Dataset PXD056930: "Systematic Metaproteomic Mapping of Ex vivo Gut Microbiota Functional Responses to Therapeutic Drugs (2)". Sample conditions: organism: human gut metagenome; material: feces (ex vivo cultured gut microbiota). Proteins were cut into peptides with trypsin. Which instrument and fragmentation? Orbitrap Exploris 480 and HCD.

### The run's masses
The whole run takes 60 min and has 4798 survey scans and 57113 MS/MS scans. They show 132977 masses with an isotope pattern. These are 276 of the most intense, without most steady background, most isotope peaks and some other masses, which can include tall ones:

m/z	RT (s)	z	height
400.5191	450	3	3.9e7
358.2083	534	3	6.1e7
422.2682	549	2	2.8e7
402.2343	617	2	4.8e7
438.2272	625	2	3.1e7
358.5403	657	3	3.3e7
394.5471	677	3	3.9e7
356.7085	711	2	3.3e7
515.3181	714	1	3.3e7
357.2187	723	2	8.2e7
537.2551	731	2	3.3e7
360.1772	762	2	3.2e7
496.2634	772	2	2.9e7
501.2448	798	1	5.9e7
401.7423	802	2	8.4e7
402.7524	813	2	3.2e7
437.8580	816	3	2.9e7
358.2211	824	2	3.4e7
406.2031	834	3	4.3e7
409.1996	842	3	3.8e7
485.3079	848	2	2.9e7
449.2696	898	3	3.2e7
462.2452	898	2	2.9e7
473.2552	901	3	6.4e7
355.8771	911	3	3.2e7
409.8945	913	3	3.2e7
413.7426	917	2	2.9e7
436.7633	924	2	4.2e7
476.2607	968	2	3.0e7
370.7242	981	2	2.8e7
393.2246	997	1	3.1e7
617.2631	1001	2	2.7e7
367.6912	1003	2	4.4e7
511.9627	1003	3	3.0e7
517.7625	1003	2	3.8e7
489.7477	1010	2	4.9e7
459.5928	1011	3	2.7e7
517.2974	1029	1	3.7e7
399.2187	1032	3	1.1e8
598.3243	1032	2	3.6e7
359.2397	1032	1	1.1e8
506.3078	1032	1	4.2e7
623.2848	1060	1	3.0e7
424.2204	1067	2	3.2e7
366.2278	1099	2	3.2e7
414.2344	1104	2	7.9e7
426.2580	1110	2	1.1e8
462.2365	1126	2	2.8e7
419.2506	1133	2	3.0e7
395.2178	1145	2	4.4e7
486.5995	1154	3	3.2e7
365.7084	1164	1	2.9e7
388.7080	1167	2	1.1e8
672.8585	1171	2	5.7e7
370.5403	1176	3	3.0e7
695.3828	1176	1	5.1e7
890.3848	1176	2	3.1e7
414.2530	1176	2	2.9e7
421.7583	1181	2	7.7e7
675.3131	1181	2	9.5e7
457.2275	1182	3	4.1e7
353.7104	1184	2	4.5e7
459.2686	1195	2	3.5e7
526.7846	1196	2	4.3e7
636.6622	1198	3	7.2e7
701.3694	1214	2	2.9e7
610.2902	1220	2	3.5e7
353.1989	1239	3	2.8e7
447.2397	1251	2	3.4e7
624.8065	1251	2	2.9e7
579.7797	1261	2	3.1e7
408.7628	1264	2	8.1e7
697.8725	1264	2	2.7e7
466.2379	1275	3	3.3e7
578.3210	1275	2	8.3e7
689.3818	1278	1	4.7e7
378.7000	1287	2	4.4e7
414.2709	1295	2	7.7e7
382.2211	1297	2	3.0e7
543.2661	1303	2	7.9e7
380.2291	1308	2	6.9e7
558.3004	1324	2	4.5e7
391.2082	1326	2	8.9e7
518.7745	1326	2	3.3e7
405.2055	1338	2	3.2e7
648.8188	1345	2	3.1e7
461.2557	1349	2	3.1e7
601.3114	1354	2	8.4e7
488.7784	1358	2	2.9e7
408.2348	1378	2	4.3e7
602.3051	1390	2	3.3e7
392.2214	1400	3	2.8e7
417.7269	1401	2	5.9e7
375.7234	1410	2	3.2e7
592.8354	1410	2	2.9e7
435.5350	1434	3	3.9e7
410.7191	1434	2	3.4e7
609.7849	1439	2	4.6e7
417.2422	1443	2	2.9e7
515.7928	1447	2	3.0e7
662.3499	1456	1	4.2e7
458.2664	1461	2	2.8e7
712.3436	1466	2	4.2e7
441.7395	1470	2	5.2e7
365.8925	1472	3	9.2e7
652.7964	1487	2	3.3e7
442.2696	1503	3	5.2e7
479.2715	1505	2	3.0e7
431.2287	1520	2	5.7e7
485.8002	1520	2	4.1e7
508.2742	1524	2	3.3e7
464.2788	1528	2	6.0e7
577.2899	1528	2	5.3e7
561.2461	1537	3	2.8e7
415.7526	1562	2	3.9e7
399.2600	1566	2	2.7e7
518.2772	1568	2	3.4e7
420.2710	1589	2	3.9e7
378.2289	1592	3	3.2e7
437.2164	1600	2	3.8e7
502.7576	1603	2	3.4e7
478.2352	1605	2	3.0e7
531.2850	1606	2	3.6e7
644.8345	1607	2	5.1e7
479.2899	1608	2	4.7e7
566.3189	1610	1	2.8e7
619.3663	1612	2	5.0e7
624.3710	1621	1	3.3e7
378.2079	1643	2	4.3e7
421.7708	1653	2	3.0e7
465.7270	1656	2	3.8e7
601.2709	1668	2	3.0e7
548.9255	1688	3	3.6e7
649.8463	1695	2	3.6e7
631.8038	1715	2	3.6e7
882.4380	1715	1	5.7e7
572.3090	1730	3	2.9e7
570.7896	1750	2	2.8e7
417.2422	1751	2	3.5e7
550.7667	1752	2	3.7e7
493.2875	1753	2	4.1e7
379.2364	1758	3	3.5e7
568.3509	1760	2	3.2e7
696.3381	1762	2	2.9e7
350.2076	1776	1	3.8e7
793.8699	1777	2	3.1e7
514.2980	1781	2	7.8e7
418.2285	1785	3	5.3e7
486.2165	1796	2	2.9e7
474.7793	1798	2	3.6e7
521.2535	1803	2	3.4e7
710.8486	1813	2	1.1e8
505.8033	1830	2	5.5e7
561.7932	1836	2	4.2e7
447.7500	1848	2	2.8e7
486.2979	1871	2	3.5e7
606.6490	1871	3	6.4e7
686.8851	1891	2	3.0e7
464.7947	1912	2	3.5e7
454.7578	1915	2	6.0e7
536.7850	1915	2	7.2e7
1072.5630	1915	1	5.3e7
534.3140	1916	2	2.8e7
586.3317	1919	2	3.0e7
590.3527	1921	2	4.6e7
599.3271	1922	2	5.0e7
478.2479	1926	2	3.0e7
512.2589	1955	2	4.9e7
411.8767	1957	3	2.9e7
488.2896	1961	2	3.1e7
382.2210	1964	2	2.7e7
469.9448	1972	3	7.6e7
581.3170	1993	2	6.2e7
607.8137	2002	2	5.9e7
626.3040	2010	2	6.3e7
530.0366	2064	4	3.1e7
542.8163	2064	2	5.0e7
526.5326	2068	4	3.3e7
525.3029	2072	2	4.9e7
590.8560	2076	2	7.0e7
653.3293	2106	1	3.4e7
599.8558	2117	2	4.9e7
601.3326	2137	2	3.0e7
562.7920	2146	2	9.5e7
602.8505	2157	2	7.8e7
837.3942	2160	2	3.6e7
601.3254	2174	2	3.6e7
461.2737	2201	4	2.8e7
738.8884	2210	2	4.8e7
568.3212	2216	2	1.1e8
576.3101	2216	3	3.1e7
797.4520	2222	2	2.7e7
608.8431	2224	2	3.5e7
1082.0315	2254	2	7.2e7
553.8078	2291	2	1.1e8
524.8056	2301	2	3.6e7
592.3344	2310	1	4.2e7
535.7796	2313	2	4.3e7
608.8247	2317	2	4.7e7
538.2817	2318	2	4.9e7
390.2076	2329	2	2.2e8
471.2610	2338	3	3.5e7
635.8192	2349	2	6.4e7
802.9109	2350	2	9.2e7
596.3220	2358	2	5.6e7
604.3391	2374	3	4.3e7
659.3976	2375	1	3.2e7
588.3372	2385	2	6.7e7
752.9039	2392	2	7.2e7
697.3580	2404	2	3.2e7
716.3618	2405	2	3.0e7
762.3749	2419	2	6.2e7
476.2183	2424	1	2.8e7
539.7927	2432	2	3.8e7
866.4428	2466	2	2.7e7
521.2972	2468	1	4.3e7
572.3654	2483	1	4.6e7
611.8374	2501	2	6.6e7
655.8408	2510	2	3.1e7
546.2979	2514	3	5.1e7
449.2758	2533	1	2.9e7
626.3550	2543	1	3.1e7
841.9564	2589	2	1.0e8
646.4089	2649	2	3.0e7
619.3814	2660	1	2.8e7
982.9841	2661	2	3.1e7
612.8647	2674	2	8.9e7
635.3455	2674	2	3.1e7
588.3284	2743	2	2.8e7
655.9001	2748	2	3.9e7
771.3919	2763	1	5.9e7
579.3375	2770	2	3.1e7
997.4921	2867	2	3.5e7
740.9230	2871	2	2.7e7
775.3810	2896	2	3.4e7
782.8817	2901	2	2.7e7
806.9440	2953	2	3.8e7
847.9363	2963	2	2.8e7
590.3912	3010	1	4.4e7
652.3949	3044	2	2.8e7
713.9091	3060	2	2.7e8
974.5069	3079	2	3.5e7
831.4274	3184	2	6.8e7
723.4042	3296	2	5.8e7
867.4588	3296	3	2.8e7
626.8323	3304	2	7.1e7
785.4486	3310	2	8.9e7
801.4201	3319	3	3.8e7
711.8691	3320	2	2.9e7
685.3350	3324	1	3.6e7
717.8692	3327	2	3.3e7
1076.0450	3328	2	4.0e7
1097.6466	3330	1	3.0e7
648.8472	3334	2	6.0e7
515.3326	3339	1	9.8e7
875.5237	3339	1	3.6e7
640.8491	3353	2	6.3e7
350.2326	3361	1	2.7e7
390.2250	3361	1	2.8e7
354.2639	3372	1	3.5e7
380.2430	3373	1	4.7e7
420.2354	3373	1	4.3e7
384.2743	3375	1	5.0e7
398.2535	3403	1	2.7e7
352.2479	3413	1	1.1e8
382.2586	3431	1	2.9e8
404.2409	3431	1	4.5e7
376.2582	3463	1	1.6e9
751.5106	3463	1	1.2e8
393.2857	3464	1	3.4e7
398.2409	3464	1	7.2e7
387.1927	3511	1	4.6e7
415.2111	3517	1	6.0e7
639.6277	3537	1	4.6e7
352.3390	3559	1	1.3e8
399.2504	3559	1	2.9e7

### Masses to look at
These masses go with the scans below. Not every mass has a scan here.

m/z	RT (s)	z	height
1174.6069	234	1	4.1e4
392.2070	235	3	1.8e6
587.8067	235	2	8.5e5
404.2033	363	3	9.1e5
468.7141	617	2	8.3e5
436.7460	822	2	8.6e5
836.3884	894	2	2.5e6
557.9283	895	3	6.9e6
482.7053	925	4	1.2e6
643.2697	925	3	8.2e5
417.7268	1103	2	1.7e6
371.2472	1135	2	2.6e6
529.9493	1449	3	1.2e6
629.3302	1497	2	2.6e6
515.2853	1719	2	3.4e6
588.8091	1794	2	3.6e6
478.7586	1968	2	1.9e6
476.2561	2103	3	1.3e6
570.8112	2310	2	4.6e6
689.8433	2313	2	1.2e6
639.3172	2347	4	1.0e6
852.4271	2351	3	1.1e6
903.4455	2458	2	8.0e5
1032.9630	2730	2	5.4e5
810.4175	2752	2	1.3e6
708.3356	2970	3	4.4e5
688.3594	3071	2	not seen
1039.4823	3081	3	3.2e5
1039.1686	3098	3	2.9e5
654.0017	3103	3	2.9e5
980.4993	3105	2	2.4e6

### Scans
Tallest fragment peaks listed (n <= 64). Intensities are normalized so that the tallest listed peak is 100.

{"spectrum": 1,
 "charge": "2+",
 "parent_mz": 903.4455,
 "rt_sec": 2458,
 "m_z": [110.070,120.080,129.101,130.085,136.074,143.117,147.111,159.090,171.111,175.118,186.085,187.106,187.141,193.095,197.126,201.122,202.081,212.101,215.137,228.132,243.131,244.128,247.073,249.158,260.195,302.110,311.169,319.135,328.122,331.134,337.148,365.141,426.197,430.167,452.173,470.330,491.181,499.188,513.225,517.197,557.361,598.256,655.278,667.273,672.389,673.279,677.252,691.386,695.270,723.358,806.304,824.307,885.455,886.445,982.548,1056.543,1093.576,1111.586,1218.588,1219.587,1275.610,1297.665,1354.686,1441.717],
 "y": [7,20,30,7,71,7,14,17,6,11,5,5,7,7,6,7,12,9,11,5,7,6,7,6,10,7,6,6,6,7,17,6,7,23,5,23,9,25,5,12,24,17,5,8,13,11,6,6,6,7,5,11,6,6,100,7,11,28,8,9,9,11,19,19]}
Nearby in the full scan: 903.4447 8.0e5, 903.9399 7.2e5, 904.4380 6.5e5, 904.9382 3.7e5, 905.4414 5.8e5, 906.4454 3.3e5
Annotated peaks: 147.111 (y1 +K), 260.195 (y2 +L), 470.330 (y4 +PI), 557.361 (y5 +S), 672.389 (y6 +D), 982.548 (y9 +PNV), 1111.586 (y10 +E), 1297.665 (y11 +W), 1354.686 (y12 +G), 1441.717 (y13 +S), 202.081 (b3 +SGG), 365.141 (b4 +Y), 452.173 (b5 +S), 695.270 (b7 +GW), 824.307 (b8 +E), 129.101 (y1-H2O), 130.085 (y1-NH3), 1093.576 (y10-H2O), 491.181 (b6-H2O), 806.304 (b8-H2O), 337.148 (a4), 667.273 (a7), 212.101 (int. PN), 311.169 (int. PNV), 426.197 (int. PNVD), 513.225 (int. PNVDS), 136.074 (imm. Y), 159.090 (imm. W)
Candidate peptides: {"SGGYSGWEPNVDSPILK": "highly likely"}

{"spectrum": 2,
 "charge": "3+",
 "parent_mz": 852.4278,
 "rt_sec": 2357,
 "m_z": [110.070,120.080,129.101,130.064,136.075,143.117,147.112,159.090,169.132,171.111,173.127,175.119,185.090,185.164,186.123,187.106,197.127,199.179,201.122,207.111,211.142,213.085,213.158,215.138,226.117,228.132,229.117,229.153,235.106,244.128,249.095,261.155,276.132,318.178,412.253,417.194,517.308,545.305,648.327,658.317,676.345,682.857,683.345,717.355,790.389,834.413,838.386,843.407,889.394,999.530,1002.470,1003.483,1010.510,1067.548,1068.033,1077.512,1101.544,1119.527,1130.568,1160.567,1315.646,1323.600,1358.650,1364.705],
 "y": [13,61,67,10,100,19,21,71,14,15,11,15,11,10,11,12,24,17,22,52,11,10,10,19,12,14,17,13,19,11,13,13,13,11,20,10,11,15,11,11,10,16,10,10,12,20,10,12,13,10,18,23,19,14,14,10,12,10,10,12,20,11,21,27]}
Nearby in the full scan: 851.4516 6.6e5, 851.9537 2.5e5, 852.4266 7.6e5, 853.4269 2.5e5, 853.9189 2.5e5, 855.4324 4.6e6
Annotated peaks: 147.112 (y1 +K), 261.155 (y2 +N), 1364.705 (y12), 682.857 (y12^2+), 1067.548 (y20^2+), 1160.567 (y21^2+ +W), 235.106 (b2 +AY), 129.101 (y1-H2O), 244.128 (y2-NH3), 207.111 (a2), 412.253 (int. AQVL), 110.070 (imm. H), 136.075 (imm. Y), 159.090 (imm. W)
Candidate peptides: {"AYWDDGAQVLAPHDKGIIDEVNK picked at isotope +1": "more likely than not"}

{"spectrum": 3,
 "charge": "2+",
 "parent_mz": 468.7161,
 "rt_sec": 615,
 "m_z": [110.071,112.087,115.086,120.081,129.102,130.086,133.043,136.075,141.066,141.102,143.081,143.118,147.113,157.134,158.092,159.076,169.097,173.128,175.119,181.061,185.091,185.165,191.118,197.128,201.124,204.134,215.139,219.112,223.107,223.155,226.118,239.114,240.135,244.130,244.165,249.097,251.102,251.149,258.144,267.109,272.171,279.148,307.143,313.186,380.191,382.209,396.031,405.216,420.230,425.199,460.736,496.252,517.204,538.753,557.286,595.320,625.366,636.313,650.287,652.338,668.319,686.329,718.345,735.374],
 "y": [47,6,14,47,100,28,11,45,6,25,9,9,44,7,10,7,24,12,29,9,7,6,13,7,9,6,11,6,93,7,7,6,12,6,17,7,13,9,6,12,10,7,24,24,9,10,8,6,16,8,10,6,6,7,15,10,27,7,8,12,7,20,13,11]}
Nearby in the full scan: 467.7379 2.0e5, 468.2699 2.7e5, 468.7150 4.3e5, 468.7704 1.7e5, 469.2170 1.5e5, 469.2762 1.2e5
Annotated peaks: 147.113 (y1 +K), 307.143 (y2 +C(cam)), 420.230 (y3 +L), 557.286 (y4 +H), 279.148 (y4^2+), 686.329 (y5 +E), 425.199 (y6^2+ +Y), 251.102 (b2 +SY), 517.204 (b4 +EH), 129.102 (y1-H2O), 130.086 (y1-NH3), 668.319 (y5-H2O), 223.107 (a2), 380.191 (int. EHL), 110.071 (imm. H), 133.043 (imm. C(cam)), 136.075 (imm. Y)
Candidate peptides: {"SYEHLC(cam)K": "almost certain"}

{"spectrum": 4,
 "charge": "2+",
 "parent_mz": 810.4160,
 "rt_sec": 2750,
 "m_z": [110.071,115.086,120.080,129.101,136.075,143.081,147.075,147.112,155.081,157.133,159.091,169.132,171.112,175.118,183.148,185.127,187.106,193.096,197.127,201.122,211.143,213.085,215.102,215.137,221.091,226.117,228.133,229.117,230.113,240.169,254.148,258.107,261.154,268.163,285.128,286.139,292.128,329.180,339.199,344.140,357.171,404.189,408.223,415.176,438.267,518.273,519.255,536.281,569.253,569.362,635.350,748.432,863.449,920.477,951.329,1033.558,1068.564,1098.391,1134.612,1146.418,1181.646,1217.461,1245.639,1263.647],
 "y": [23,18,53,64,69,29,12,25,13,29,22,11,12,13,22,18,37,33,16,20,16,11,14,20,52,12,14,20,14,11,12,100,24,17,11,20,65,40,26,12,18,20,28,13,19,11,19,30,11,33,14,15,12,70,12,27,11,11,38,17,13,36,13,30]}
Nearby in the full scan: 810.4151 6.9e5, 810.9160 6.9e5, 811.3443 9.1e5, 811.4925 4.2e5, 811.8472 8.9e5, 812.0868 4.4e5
Annotated peaks: 147.112 (y1 +K), 261.154 (y2 +N), 408.223 (y3 +F), 536.281 (y4 +Q), 635.350 (y5 +V), 748.432 (y6 +L), 863.449 (y7 +D), 920.477 (y8 +G), 1033.558 (y9 +L), 1134.612 (y10 +T), 1263.647 (y11 +E), 143.081 (b2 +AA), 258.107 (b3 +D), 357.171 (b4 +V), 129.101 (y1-H2O), 518.273 (y4-H2O), 519.255 (y4-NH3), 1245.639 (y11-H2O), 569.253 (b6-H2O), 115.086 (a2), 230.113 (a3), 329.180 (a4), 286.139 (int. ADV), 120.080 (imm. F)
Candidate peptides: {"AADVETLGDLVQFNK": "almost certain"}

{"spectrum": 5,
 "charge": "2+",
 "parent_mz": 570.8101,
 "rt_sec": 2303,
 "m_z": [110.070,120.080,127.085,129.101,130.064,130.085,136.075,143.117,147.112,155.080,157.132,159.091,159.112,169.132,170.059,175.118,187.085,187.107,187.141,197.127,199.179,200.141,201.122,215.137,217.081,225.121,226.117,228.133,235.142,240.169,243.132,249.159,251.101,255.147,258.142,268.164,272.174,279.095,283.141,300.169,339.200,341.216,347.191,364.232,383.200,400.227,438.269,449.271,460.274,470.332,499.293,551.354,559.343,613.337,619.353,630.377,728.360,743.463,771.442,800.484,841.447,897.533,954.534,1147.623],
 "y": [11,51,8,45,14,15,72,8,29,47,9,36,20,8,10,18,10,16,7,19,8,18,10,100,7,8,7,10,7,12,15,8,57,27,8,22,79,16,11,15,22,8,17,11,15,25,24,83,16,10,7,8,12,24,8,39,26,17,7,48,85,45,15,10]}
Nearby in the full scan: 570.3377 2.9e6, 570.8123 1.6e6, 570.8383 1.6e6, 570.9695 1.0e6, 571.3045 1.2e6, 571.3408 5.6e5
Annotated peaks: 175.118 (y1 +R), 400.227 (y4 +PGA), 499.293 (y5 +V), 613.337 (y6 +N), 728.360 (y7 +D), 841.447 (y8 +L), 954.534 (y9 +I), 300.169 (b2 +WI), 383.200 (y4-NH3), 272.174 (a2), 226.117 (int. PGA), 159.091 (imm. W)
Candidate peptides: {"WILDNVPGAR": "almost certain"}

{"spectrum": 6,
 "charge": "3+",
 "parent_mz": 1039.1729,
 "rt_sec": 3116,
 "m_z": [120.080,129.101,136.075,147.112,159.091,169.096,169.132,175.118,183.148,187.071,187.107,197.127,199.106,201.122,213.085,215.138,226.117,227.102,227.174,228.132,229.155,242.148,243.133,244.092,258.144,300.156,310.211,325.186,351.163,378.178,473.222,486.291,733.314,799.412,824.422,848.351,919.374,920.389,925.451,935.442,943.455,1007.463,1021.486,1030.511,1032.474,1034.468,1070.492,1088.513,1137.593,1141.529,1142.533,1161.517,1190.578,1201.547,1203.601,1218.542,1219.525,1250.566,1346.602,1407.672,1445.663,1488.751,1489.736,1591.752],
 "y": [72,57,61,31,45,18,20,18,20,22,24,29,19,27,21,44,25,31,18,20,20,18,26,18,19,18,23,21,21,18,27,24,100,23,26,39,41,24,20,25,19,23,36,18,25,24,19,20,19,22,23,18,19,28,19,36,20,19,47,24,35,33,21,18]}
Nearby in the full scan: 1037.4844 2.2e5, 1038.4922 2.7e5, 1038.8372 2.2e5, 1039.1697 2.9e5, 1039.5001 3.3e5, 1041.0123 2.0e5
Annotated peaks: 147.112 (y1 +K), 378.178 (y3 +C(cam)A), 733.314 (y6 +PEE), 848.351 (y7 +D), 919.374 (y8 +A), 1032.474 (y9 +I), 1161.517 (y10 +E), 1218.542 (y11 +G), 1346.602 (y13 +GA), 1445.663 (y14 +V), 258.144 (b3 +GLS), 799.412 (b8), 943.455 (b10 +GS), 129.101 (y1-H2O), 201.122 (y2-NH3), 925.451 (b10-H2O), 228.132 (int. IGG), 300.156 (int. AEV)
Candidate peptides: {"GLSIEAEVGSIGGVEDGVVGAGEIADPEEC(cam)AK picked at isotope +1": "highly likely"}

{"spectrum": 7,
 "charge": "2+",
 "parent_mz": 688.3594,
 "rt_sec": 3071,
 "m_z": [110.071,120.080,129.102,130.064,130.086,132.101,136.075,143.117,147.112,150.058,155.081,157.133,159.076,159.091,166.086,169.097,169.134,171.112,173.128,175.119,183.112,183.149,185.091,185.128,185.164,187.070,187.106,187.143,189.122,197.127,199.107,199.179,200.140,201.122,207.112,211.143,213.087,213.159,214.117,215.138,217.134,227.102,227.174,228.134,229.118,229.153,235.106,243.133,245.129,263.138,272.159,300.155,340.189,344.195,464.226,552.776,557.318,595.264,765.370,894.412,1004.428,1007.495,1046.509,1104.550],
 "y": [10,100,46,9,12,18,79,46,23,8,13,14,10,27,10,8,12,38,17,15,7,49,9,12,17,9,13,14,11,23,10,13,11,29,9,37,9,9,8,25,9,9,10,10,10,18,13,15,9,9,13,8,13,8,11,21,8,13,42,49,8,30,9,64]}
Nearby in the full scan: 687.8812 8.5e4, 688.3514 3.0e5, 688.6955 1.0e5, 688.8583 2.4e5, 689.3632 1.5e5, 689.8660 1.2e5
Annotated peaks: 175.119 (y1 +R), 464.226 (y4 +MGT), 595.264 (y5 +M), 765.370 (y7 +GL), 894.412 (y8 +E), 1007.495 (y9 +L), 1104.550 (y10 +P), 552.776 (y10^2+), 171.112 (b2 +GL), 272.159 (b3 +T), 143.117 (a2), 300.155 (int. LEG)
Candidate peptides: {"GLTPLEGLMMGTR": "almost certain"}

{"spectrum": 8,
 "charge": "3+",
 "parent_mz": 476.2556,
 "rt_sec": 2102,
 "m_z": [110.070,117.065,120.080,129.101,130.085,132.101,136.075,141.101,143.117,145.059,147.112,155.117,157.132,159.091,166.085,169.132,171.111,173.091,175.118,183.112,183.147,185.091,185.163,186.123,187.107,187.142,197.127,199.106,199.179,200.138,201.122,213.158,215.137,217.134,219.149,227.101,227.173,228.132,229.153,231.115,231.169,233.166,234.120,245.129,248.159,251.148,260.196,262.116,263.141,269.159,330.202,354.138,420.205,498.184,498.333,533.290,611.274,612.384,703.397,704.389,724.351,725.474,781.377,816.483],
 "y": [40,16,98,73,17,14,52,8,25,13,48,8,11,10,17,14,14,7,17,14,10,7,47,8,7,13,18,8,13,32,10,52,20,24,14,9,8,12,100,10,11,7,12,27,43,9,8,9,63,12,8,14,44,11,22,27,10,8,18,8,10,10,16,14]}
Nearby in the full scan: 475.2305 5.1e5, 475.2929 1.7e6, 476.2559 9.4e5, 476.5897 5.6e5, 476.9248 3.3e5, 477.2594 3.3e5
Annotated peaks: 147.112 (y1 +K), 248.159 (y2 +T), 420.205 (y4 +GD), 533.290 (y5 +I), 703.397 (y7 +GL), 816.483 (y8 +L), 145.059 (b2 +GS), 498.184 (b5 +ESH), 611.274 (b6 +I), 724.351 (b7 +L), 781.377 (b8 +G), 129.101 (y1-H2O), 130.085 (y1-NH3), 173.091 (y3-H2O^2+), 117.065 (a2), 354.138 (int. ESH), 110.070 (imm. H)
Candidate peptides: {"GSESHILGLIGDTK": "highly likely"}

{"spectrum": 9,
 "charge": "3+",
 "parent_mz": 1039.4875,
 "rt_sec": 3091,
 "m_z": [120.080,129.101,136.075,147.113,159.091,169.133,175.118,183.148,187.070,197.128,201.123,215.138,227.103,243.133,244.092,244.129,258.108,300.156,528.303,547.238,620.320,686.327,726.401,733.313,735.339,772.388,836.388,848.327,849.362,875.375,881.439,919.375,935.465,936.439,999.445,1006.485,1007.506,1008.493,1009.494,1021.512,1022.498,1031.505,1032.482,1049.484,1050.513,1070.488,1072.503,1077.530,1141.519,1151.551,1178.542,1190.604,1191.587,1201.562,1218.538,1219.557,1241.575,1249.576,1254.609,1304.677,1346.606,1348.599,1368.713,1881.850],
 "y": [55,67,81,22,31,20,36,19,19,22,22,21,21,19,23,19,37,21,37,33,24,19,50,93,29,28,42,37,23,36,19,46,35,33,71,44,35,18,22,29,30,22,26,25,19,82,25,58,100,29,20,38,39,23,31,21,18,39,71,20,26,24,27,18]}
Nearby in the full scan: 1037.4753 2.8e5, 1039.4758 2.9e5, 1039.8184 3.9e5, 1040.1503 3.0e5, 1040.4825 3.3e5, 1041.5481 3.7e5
Annotated peaks: 147.113 (y1 +K), 733.313 (y6), 919.375 (y8 +AD), 1032.482 (y9 +I), 1218.538 (y11 +GE), 1346.606 (y13 +GA), 129.101 (y1-H2O), 201.123 (y2-NH3)
Candidate peptides: {"GLSIEAEVGSIGGVEDGVVGAGEIADPEEC(cam)AK picked at isotope +2": "about even"}

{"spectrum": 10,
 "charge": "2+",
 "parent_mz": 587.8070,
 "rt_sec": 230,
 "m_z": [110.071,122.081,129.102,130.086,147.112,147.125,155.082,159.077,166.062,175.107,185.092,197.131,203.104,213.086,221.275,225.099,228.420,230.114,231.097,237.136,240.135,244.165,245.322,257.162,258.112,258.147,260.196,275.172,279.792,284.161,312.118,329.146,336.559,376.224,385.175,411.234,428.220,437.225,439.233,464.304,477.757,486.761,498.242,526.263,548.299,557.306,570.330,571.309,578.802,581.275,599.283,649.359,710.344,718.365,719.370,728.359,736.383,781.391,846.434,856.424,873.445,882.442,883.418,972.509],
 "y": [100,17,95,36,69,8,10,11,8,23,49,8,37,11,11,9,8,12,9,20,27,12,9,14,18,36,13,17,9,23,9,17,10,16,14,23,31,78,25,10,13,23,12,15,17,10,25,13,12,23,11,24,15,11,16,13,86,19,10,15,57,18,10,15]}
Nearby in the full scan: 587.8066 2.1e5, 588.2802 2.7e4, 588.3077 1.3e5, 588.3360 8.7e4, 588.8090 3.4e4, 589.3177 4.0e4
Annotated peaks: 147.112 (y1 +K), 275.172 (y2 +Q), 376.224 (y3 +T), 548.299 (y5 +TA), 649.359 (y6 +T), 736.383 (y7 +S), 873.445 (y8 +H), 437.225 (y8^2+), 972.509 (y9 +V), 486.761 (y9^2+), 203.104 (b2 +TT), 439.233 (b4 +VH), 526.263 (b5 +S), 728.359 (b7 +TT), 129.102 (y1-H2O), 130.086 (y1-NH3), 257.162 (y2-H2O), 258.147 (y2-NH3), 718.365 (y7-H2O), 719.370 (y7-NH3), 856.424 (y8-NH3), 428.220 (y8-H2O^2+), 477.757 (y9-H2O^2+), 185.092 (b2-H2O), 284.161 (b3-H2O), 710.344 (b7-H2O), 781.391 (b8-H2O), 882.442 (b9-H2O), 175.107 (a2), 411.234 (a4), 578.802 (parent-H2O^2+), 225.099 (int. HS), 230.114 (int. TQ), 237.136 (int. VH), 110.071 (imm. H)
Candidate peptides: {"TTVHSTTATQK": "almost certain"}

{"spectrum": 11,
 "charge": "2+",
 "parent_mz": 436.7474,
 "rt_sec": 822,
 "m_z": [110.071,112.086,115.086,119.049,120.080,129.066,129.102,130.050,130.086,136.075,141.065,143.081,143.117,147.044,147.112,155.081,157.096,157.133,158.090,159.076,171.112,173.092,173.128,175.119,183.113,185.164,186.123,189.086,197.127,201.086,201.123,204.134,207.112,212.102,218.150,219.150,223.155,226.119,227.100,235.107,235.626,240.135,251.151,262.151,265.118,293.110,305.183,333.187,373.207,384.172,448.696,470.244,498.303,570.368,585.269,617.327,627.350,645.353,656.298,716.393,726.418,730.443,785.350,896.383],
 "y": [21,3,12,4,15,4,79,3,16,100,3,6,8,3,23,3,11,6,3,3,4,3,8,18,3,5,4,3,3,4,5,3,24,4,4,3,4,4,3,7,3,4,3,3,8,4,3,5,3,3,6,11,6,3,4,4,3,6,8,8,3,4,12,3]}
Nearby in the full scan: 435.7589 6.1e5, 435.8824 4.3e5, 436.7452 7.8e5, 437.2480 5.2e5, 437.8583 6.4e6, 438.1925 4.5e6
Annotated peaks: 147.112 (y1 +K), 218.150 (y2 +A), 645.353 (y7), 716.393 (y8 +A), 157.096 (b2 +GV), 130.086 (y1-NH3), 201.123 (y2-NH3), 627.350 (y7-H2O), 129.102 (a2)
Candidate peptides: {"GVAGGIEAAK": "about even"}

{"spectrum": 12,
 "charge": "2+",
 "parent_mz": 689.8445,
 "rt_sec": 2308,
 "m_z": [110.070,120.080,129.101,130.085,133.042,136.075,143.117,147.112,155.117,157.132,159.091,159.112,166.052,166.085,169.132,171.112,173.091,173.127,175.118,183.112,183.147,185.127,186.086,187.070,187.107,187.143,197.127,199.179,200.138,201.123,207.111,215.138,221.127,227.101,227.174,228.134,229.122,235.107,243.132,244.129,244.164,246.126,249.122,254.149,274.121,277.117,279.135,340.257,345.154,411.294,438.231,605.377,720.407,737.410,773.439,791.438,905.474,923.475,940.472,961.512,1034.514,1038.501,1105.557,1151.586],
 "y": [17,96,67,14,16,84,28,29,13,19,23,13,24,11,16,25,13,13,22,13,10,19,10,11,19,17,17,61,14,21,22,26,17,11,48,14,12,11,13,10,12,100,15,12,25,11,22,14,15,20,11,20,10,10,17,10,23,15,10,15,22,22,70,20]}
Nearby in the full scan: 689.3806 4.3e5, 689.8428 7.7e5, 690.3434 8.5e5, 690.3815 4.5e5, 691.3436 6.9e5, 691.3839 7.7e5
Annotated peaks: 175.118 (y1 +R), 605.377 (y5), 720.407 (y6 +D), 791.438 (y7 +A), 905.474 (y8 +N), 1034.514 (y9 +E), 1105.557 (y10 +A), 274.121 (b2 +C(cam)I), 345.154 (b3 +A), 773.439 (y7-H2O), 133.042 (a1), 246.126 (a2), 120.080 (imm. F)
Candidate peptides: {"C(cam)IAENADFGILR": "almost certain"}

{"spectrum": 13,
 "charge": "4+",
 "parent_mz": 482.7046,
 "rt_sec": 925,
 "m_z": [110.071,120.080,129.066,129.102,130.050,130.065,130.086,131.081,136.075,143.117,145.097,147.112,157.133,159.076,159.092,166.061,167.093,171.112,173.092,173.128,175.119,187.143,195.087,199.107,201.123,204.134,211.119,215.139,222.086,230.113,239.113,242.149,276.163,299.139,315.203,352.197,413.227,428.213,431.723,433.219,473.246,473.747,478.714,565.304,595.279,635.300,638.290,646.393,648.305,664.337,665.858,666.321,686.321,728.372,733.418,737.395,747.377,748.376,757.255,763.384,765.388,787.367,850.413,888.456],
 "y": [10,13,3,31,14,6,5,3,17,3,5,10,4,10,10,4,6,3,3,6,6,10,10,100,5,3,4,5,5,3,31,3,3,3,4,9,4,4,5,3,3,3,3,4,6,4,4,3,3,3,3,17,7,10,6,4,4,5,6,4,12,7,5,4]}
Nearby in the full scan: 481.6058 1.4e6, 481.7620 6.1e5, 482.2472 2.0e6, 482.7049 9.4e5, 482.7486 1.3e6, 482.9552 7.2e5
Annotated peaks: 175.119 (y1 +R), 276.163 (y2 +T), 413.227 (y3 +H), 686.321 (y6 +GTD), 787.367 (y7 +T), 173.092 (b2 +TA), 757.255 (b7), 478.714 (y8-NH3^2+), 145.097 (a2), 110.071 (imm. H), 159.092 (imm. W)
Candidate peptides: {"TADHGC(cam)DPTWTGTDHTR": "highly likely"}

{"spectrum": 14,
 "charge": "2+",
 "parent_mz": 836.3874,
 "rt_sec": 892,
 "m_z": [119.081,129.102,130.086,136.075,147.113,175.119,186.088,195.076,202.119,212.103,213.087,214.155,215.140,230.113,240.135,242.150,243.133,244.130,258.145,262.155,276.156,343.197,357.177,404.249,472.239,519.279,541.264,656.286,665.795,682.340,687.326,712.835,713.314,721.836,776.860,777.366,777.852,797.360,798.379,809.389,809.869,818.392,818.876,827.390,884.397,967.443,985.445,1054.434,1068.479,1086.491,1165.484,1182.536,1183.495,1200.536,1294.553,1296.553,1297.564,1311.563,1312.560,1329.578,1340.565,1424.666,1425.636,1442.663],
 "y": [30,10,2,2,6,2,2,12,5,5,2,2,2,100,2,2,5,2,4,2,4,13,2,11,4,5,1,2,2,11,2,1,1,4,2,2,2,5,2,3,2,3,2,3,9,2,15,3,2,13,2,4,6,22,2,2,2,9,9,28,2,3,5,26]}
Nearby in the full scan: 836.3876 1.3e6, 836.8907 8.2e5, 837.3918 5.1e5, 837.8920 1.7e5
Annotated peaks: 147.113 (y1 +K), 276.156 (y2 +E), 404.249 (y3 +K), 519.279 (y4 +D), 682.340 (y5 +Y), 797.360 (y6 +D), 884.397 (y7 +S), 985.445 (y8 +T), 1086.491 (y9 +T), 1200.536 (y10 +N), 1329.578 (y11 +E), 1442.663 (y12 +I), 721.836 (y12^2+), 230.113 (b2 +TQ), 343.197 (b3 +I), 472.239 (b4 +E), 687.326 (b6 +NT), 129.102 (y1-H2O), 130.086 (y1-NH3), 258.145 (y2-H2O), 967.443 (y8-H2O), 1068.479 (y9-H2O), 1182.536 (y10-H2O), 1311.563 (y11-H2O), 1312.560 (y11-NH3), 656.286 (y11-H2O^2+), 1425.636 (y12-NH3), 712.835 (y12-H2O^2+), 776.860 (y13-H2O^2+), 212.103 (b2-H2O), 213.087 (b2-NH3), 202.119 (a2), 827.390 (parent-H2O^2+), 214.155 (int. QI-CO), 215.140 (int. IE-CO), 242.150 (int. QI), 243.133 (int. IE), 244.130 (int. DK), 357.177 (int. IEN), 136.075 (imm. Y), 777.366 (y13-H2O^2+ 13C)
Candidate peptides: {"TQIENTTSDYDKEK": "almost certain"}

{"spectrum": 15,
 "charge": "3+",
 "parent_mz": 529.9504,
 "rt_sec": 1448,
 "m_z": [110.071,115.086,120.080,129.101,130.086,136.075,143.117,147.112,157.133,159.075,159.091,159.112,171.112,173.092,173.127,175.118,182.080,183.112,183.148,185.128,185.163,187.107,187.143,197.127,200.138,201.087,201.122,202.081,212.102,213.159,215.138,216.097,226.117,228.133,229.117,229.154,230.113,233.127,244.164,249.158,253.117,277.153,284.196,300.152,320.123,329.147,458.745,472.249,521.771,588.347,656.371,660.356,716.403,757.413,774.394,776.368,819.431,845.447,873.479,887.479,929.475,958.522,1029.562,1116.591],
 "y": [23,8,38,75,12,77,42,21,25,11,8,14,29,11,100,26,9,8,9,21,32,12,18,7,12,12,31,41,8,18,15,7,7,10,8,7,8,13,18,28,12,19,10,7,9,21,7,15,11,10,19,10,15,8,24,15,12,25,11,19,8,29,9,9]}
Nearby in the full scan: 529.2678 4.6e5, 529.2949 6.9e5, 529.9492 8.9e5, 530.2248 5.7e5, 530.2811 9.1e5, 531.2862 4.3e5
Annotated peaks: 147.112 (y1 +K), 244.164 (y2 +P), 660.356 (y6), 774.394 (y7 +N), 887.479 (y8 +I), 958.522 (y9 +A), 202.081 (b2 +SN), 129.101 (y1-H2O), 130.086 (y1-NH3)
Candidate peptides: {"SNIDVVAINDLTSPK picked at isotope +2": "more likely than not", "SDIDVVAINDLTSPK picked at isotope +1": "less likely", "SN(deam)IDVVAINDLTSPK picked at isotope +1": "less likely"}
Likely co-fragmented peptide: TVEAASALEQGDLKR/3 at m/z 529.95, with 175.118 (y1), 201.122 (b2), 588.347 (y5), 716.403 (y6), 845.447 (y7), 1029.562 (y9), 1116.591 (y10)

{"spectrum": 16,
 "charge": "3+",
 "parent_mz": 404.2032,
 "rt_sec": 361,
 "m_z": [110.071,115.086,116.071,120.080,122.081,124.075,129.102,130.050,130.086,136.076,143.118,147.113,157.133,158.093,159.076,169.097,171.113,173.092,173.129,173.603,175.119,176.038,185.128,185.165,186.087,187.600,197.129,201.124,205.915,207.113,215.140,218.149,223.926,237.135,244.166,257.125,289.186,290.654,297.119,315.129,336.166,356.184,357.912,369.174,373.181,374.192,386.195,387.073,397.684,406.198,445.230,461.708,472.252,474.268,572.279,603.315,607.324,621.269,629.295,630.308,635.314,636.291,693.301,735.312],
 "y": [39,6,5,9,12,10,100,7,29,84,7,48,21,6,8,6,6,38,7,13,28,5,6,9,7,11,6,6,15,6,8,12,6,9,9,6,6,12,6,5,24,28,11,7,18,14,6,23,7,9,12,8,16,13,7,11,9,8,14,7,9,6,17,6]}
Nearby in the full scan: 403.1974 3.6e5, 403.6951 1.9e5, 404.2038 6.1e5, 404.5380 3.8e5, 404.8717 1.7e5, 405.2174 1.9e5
Annotated peaks: 147.113 (y1 +K), 218.149 (y2 +A), 289.186 (y3 +A), 474.268 (y5 +GQ), 603.315 (y6 +E), 237.135 (b2 +HV), 374.192 (b3 +H), 187.600 (b3^2+), 445.230 (b4 +A), 369.174 (b6^2+ +YE), 397.684 (b7^2+ +G), 461.708 (b8^2+ +Q), 129.102 (y1-H2O), 130.086 (y1-NH3), 201.124 (y2-NH3), 356.184 (b3-H2O), 257.125 (int. GQA), 297.119 (int. EGQ-H2O), 315.129 (int. EGQ), 110.071 (imm. H), 136.076 (imm. Y)
Candidate peptides: {"HVHAYEGQAAK": "almost certain"}

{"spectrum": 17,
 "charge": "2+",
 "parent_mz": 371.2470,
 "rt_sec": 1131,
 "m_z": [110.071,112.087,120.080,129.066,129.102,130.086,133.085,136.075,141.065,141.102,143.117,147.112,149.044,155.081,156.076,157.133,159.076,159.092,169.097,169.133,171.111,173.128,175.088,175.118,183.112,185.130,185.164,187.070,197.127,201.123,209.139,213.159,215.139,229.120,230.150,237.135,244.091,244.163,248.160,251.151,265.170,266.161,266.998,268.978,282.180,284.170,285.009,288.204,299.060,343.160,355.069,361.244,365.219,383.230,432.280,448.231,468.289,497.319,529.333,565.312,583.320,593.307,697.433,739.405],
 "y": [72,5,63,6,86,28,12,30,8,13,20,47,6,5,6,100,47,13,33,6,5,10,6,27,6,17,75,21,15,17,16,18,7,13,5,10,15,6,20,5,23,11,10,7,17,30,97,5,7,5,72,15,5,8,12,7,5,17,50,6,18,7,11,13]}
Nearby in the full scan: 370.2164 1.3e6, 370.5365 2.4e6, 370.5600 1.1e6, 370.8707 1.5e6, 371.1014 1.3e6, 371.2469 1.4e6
Annotated peaks: 147.112 (y1 +K), 248.160 (y2 +T), 361.244 (y3 +L), 432.280 (y4 +A), 529.333 (y5 +P), 265.170 (y5^2+), 213.159 (b2 +IV), 129.102 (y1-H2O), 130.086 (y1-NH3), 230.150 (y2-H2O), 185.164 (a2), 282.180 (int. PAL), 383.230 (int. PALT)
Candidate peptides: {"IVPALTK": "almost certain"}

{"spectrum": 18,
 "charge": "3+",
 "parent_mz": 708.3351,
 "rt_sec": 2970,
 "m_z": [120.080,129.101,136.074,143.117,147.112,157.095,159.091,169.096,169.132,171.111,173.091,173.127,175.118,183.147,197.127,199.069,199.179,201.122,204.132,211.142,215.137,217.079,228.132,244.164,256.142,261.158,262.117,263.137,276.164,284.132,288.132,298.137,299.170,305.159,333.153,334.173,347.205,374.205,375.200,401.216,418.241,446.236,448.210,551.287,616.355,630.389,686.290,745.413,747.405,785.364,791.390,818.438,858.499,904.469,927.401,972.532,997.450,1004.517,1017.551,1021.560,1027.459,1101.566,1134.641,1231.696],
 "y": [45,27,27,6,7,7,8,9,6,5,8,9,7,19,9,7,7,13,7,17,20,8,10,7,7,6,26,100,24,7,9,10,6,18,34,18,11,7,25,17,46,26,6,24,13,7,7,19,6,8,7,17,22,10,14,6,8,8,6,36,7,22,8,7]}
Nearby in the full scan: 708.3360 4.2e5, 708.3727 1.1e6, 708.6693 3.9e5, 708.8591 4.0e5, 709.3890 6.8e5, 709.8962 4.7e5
Annotated peaks: 175.118 (y1 +R), 276.164 (y2 +T), 448.210 (y4 +GD), 997.450 (y9), 927.401 (y17^2+), 157.095 (b2 +GV), 1027.459 (b10), 129.101 (a2), 120.080 (imm. F), 136.074 (imm. Y)
Candidate peptides: {"GVLGYTEDAVVSSDFLGDTR and a sodium ion in place of a proton (+21.982 Da), position not fixed by the fragments": "about even"}

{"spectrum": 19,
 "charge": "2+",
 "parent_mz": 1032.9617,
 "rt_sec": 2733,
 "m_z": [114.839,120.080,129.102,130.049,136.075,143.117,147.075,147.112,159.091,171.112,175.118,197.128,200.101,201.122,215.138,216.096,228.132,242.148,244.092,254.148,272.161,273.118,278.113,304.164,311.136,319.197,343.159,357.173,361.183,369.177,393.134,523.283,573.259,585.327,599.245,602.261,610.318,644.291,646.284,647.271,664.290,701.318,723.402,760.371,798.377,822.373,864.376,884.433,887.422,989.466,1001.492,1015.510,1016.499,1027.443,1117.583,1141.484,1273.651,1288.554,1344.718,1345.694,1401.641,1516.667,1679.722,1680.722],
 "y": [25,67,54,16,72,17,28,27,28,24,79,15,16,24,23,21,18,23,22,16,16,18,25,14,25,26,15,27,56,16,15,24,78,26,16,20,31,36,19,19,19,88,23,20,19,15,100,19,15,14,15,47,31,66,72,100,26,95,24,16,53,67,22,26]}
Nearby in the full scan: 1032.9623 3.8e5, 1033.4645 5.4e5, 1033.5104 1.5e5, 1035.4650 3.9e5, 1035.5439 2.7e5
Annotated peaks: 175.118 (y1 +R), 361.183 (y3 +AD), 573.259 (y5 +PD), 644.291 (y6 +A), 701.318 (y7 +G), 864.376 (y8 +Y), 1027.443 (y9 +Y), 1141.484 (y10 +N), 1288.554 (y11 +F), 1401.641 (y12 +L), 1516.667 (y13 +D), 1679.722 (y14 +Y), 171.112 (b2 +LG), 272.161 (b3 +T), 664.290 (b6 +NYD), 273.118 (y2-NH3), 254.148 (b3-H2O), 369.177 (b4-NH3), 646.284 (b6-H2O), 647.271 (b6-NH3), 143.117 (a2), 216.096 (int. TN), 278.113 (int. NY), 120.080 (imm. F), 136.075 (imm. Y), 1680.722 (y14 13C)
Candidate peptides: {"LGTNYDLFNYYGAPDADR": "highly likely"}

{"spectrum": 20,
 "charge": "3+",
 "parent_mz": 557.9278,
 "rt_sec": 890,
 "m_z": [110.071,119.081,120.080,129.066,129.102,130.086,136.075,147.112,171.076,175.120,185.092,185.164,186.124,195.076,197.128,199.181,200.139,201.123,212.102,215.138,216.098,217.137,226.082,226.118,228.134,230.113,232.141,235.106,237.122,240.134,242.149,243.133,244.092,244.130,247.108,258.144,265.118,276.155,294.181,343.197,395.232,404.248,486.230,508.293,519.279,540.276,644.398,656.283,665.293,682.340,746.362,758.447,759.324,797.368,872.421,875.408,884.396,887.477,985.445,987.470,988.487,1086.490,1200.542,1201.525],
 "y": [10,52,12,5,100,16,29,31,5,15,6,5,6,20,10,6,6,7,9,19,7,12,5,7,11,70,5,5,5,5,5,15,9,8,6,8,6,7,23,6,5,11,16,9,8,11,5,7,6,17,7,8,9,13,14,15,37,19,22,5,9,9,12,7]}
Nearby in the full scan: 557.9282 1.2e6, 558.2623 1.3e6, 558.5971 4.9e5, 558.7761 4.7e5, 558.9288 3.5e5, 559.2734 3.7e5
Same neutral mass as scan 14, at another charge and at about the same time. The peaks in common include that scan's y3, y4, y5, y6, y7, y8, y9 and y10.
Annotated peaks: 147.112 (y1 +K), 276.155 (y2 +E), 404.248 (y3 +K), 519.279 (y4 +D), 682.340 (y5 +Y), 797.368 (y6 +D), 884.396 (y7 +S), 985.445 (y8 +T), 1086.490 (y9 +T), 1200.542 (y10 +N), 665.293 (y11^2+ +E), 230.113 (b2 +TQ), 343.197 (b3 +I), 875.408 (b8), 129.102 (y1-H2O), 130.086 (y1-NH3), 258.144 (y2-H2O), 656.283 (y11-H2O^2+), 212.102 (b2-H2O), 136.075 (imm. Y)
Candidate peptides: {"TQIENTTSDYDKEK": "almost certain"}

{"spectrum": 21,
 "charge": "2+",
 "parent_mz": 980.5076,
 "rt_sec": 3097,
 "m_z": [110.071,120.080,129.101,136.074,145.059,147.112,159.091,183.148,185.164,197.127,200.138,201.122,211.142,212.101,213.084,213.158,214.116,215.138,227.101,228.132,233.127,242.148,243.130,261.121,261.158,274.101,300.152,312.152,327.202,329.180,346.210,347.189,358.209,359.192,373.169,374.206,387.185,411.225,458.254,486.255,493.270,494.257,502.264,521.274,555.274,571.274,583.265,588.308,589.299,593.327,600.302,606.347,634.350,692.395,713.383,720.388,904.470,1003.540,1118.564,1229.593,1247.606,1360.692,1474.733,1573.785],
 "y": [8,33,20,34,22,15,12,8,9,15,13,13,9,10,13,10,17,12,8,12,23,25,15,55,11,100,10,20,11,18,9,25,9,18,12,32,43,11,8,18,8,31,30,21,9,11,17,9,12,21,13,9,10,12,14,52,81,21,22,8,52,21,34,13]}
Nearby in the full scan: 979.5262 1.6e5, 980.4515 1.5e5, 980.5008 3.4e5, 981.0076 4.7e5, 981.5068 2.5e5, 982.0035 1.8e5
Annotated peaks: 147.112 (y1 +K), 347.189 (y3 +AE), 494.257 (y4 +F), 593.327 (y5 +V), 692.395 (y6 +V), 904.470 (y8 +PD), 1003.540 (y9 +V), 1118.564 (y10 +D), 1247.606 (y11 +E), 1360.692 (y12 +I), 1474.733 (y13 +N), 1573.785 (y14 +V), 145.059 (b2 +SG), 274.101 (b3 +E), 387.185 (b4 +I), 486.255 (b5 +V), 600.302 (b6 +N), 713.383 (b7 +I), 129.101 (y1-H2O), 329.180 (y3-H2O), 493.270 (y9-H2O^2+), 1229.593 (y11-H2O), 583.265 (b6-NH3), 359.192 (a4), 185.164 (int. IV-CO), 197.127 (int. VP), 200.138 (int. NI-CO), 213.084 (int. PD), 213.158 (int. IV), 214.116 (int. VN), 215.138 (int. EI-CO), 228.132 (int. NI), 243.130 (int. EI), 300.152 (int. GEI), 312.152 (int. DVP), 327.202 (int. IVN), 346.210 (int. VVF), 120.080 (imm. F)
Candidate peptides: {"SGEIVNIEDVPDVVFAEK": "highly likely"}

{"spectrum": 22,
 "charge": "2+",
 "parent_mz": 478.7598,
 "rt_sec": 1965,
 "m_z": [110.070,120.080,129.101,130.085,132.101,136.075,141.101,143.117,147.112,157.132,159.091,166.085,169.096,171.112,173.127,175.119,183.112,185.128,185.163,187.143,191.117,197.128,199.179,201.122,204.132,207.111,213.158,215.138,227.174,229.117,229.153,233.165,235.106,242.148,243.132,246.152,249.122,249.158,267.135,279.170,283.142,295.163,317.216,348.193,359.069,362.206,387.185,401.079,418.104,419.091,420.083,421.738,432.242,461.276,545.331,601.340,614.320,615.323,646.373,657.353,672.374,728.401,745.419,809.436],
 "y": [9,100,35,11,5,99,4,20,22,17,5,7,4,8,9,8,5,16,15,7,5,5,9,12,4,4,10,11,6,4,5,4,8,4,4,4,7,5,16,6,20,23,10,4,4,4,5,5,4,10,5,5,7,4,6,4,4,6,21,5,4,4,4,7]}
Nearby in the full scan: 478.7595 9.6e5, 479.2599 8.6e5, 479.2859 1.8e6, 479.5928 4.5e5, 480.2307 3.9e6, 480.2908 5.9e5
Annotated peaks: 147.112 (y1 +K), 317.216 (y3 +AV), 432.242 (y4 +D), 545.331 (y5 +I), 646.373 (y6 +T), 809.436 (y7 +Y), 129.101 (y1-H2O), 130.085 (y1-NH3), 229.153 (y2-NH3), 283.142 (a2), 143.117 (int. AV-CO), 171.112 (int. AV), 187.143 (int. TI-CO), 197.128 (int. TI-H2O), 201.122 (int. ID-CO), 215.138 (int. TI), 229.117 (int. ID), 120.080 (imm. F), 136.075 (imm. Y)
Candidate peptides: {"FYTIDAVK": "almost certain"}

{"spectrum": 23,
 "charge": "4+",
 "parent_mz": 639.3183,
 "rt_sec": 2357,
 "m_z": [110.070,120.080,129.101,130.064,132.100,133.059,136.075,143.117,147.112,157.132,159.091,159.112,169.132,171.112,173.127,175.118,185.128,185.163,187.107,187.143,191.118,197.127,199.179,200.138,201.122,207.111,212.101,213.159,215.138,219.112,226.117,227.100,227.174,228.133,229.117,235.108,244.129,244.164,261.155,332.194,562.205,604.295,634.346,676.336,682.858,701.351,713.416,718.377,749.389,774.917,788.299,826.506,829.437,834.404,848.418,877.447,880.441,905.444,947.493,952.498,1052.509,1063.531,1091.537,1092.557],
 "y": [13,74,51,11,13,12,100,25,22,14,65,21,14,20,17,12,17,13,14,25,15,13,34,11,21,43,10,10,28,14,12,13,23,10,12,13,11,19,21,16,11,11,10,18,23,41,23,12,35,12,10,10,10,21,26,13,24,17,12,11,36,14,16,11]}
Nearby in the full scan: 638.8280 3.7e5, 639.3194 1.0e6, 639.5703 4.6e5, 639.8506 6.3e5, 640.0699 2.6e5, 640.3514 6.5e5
Annotated peaks: 147.112 (y1 +K), 261.155 (y2 +N), 604.295 (y5 +DEV), 634.346 (y11^2+), 682.858 (y12^2+ +P), 718.377 (y13^2+ +A), 774.917 (y14^2+ +L), 952.498 (y18^2+), 235.108 (b2 +AY), 834.404 (b15^2+), 129.101 (y1-H2O), 244.129 (y2-NH3), 207.111 (a2), 110.070 (imm. H), 136.075 (imm. Y), 159.091 (imm. W)
Candidate peptides: {"AYWDDGAQVLAPHDKGIIDEVNK": "highly likely"}

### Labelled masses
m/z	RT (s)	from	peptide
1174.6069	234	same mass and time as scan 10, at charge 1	TTVHSTTATQK
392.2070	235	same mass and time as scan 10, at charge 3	TTVHSTTATQK
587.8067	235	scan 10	TTVHSTTATQK
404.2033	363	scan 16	HVHAYEGQAAK
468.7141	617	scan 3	SYEHLC(cam)K
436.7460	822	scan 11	GVAGGIEAAK (uncertain)
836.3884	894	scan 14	TQIENTTSDYDKEK
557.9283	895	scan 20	TQIENTTSDYDKEK
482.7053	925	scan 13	TADHGC(cam)DPTWTGTDHTR
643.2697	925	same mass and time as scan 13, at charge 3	TADHGC(cam)DPTWTGTDHTR
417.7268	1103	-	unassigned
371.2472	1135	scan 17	IVPALTK
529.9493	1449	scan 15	SNIDVVAINDLTSPK picked at isotope +2 (uncertain)
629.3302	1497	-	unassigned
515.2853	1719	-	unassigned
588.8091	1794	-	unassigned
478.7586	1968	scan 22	FYTIDAVK
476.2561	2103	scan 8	GSESHILGLIGDTK
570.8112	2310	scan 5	WILDNVPGAR
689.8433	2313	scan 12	C(cam)IAENADFGILR
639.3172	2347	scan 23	AYWDDGAQVLAPHDKGIIDEVNK
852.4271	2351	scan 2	AYWDDGAQVLAPHDKGIIDEVNK picked at isotope +1 (uncertain)
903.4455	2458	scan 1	SGGYSGWEPNVDSPILK
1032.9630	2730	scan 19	LGTNYDLFNYYGAPDADR
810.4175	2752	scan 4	AADVETLGDLVQFNK
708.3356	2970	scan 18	GVLGYTEDAVVSSDFLGDTR, carrying a sodium ion in place of a proton (+21.982 Da) at an undetermined site (only a guess)
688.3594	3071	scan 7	GLTPLEGLMMGTR
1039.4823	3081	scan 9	GLSIEAEVGSIGGVEDGVVGAGEIADPEEC(cam)AK picked at isotope +2 (uncertain)
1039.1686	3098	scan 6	GLSIEAEVGSIGGVEDGVVGAGEIADPEEC(cam)AK picked at isotope +1
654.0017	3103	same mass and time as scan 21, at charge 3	SGEIVNIEDVPDVVFAEK
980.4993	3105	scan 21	SGEIVNIEDVPDVVFAEK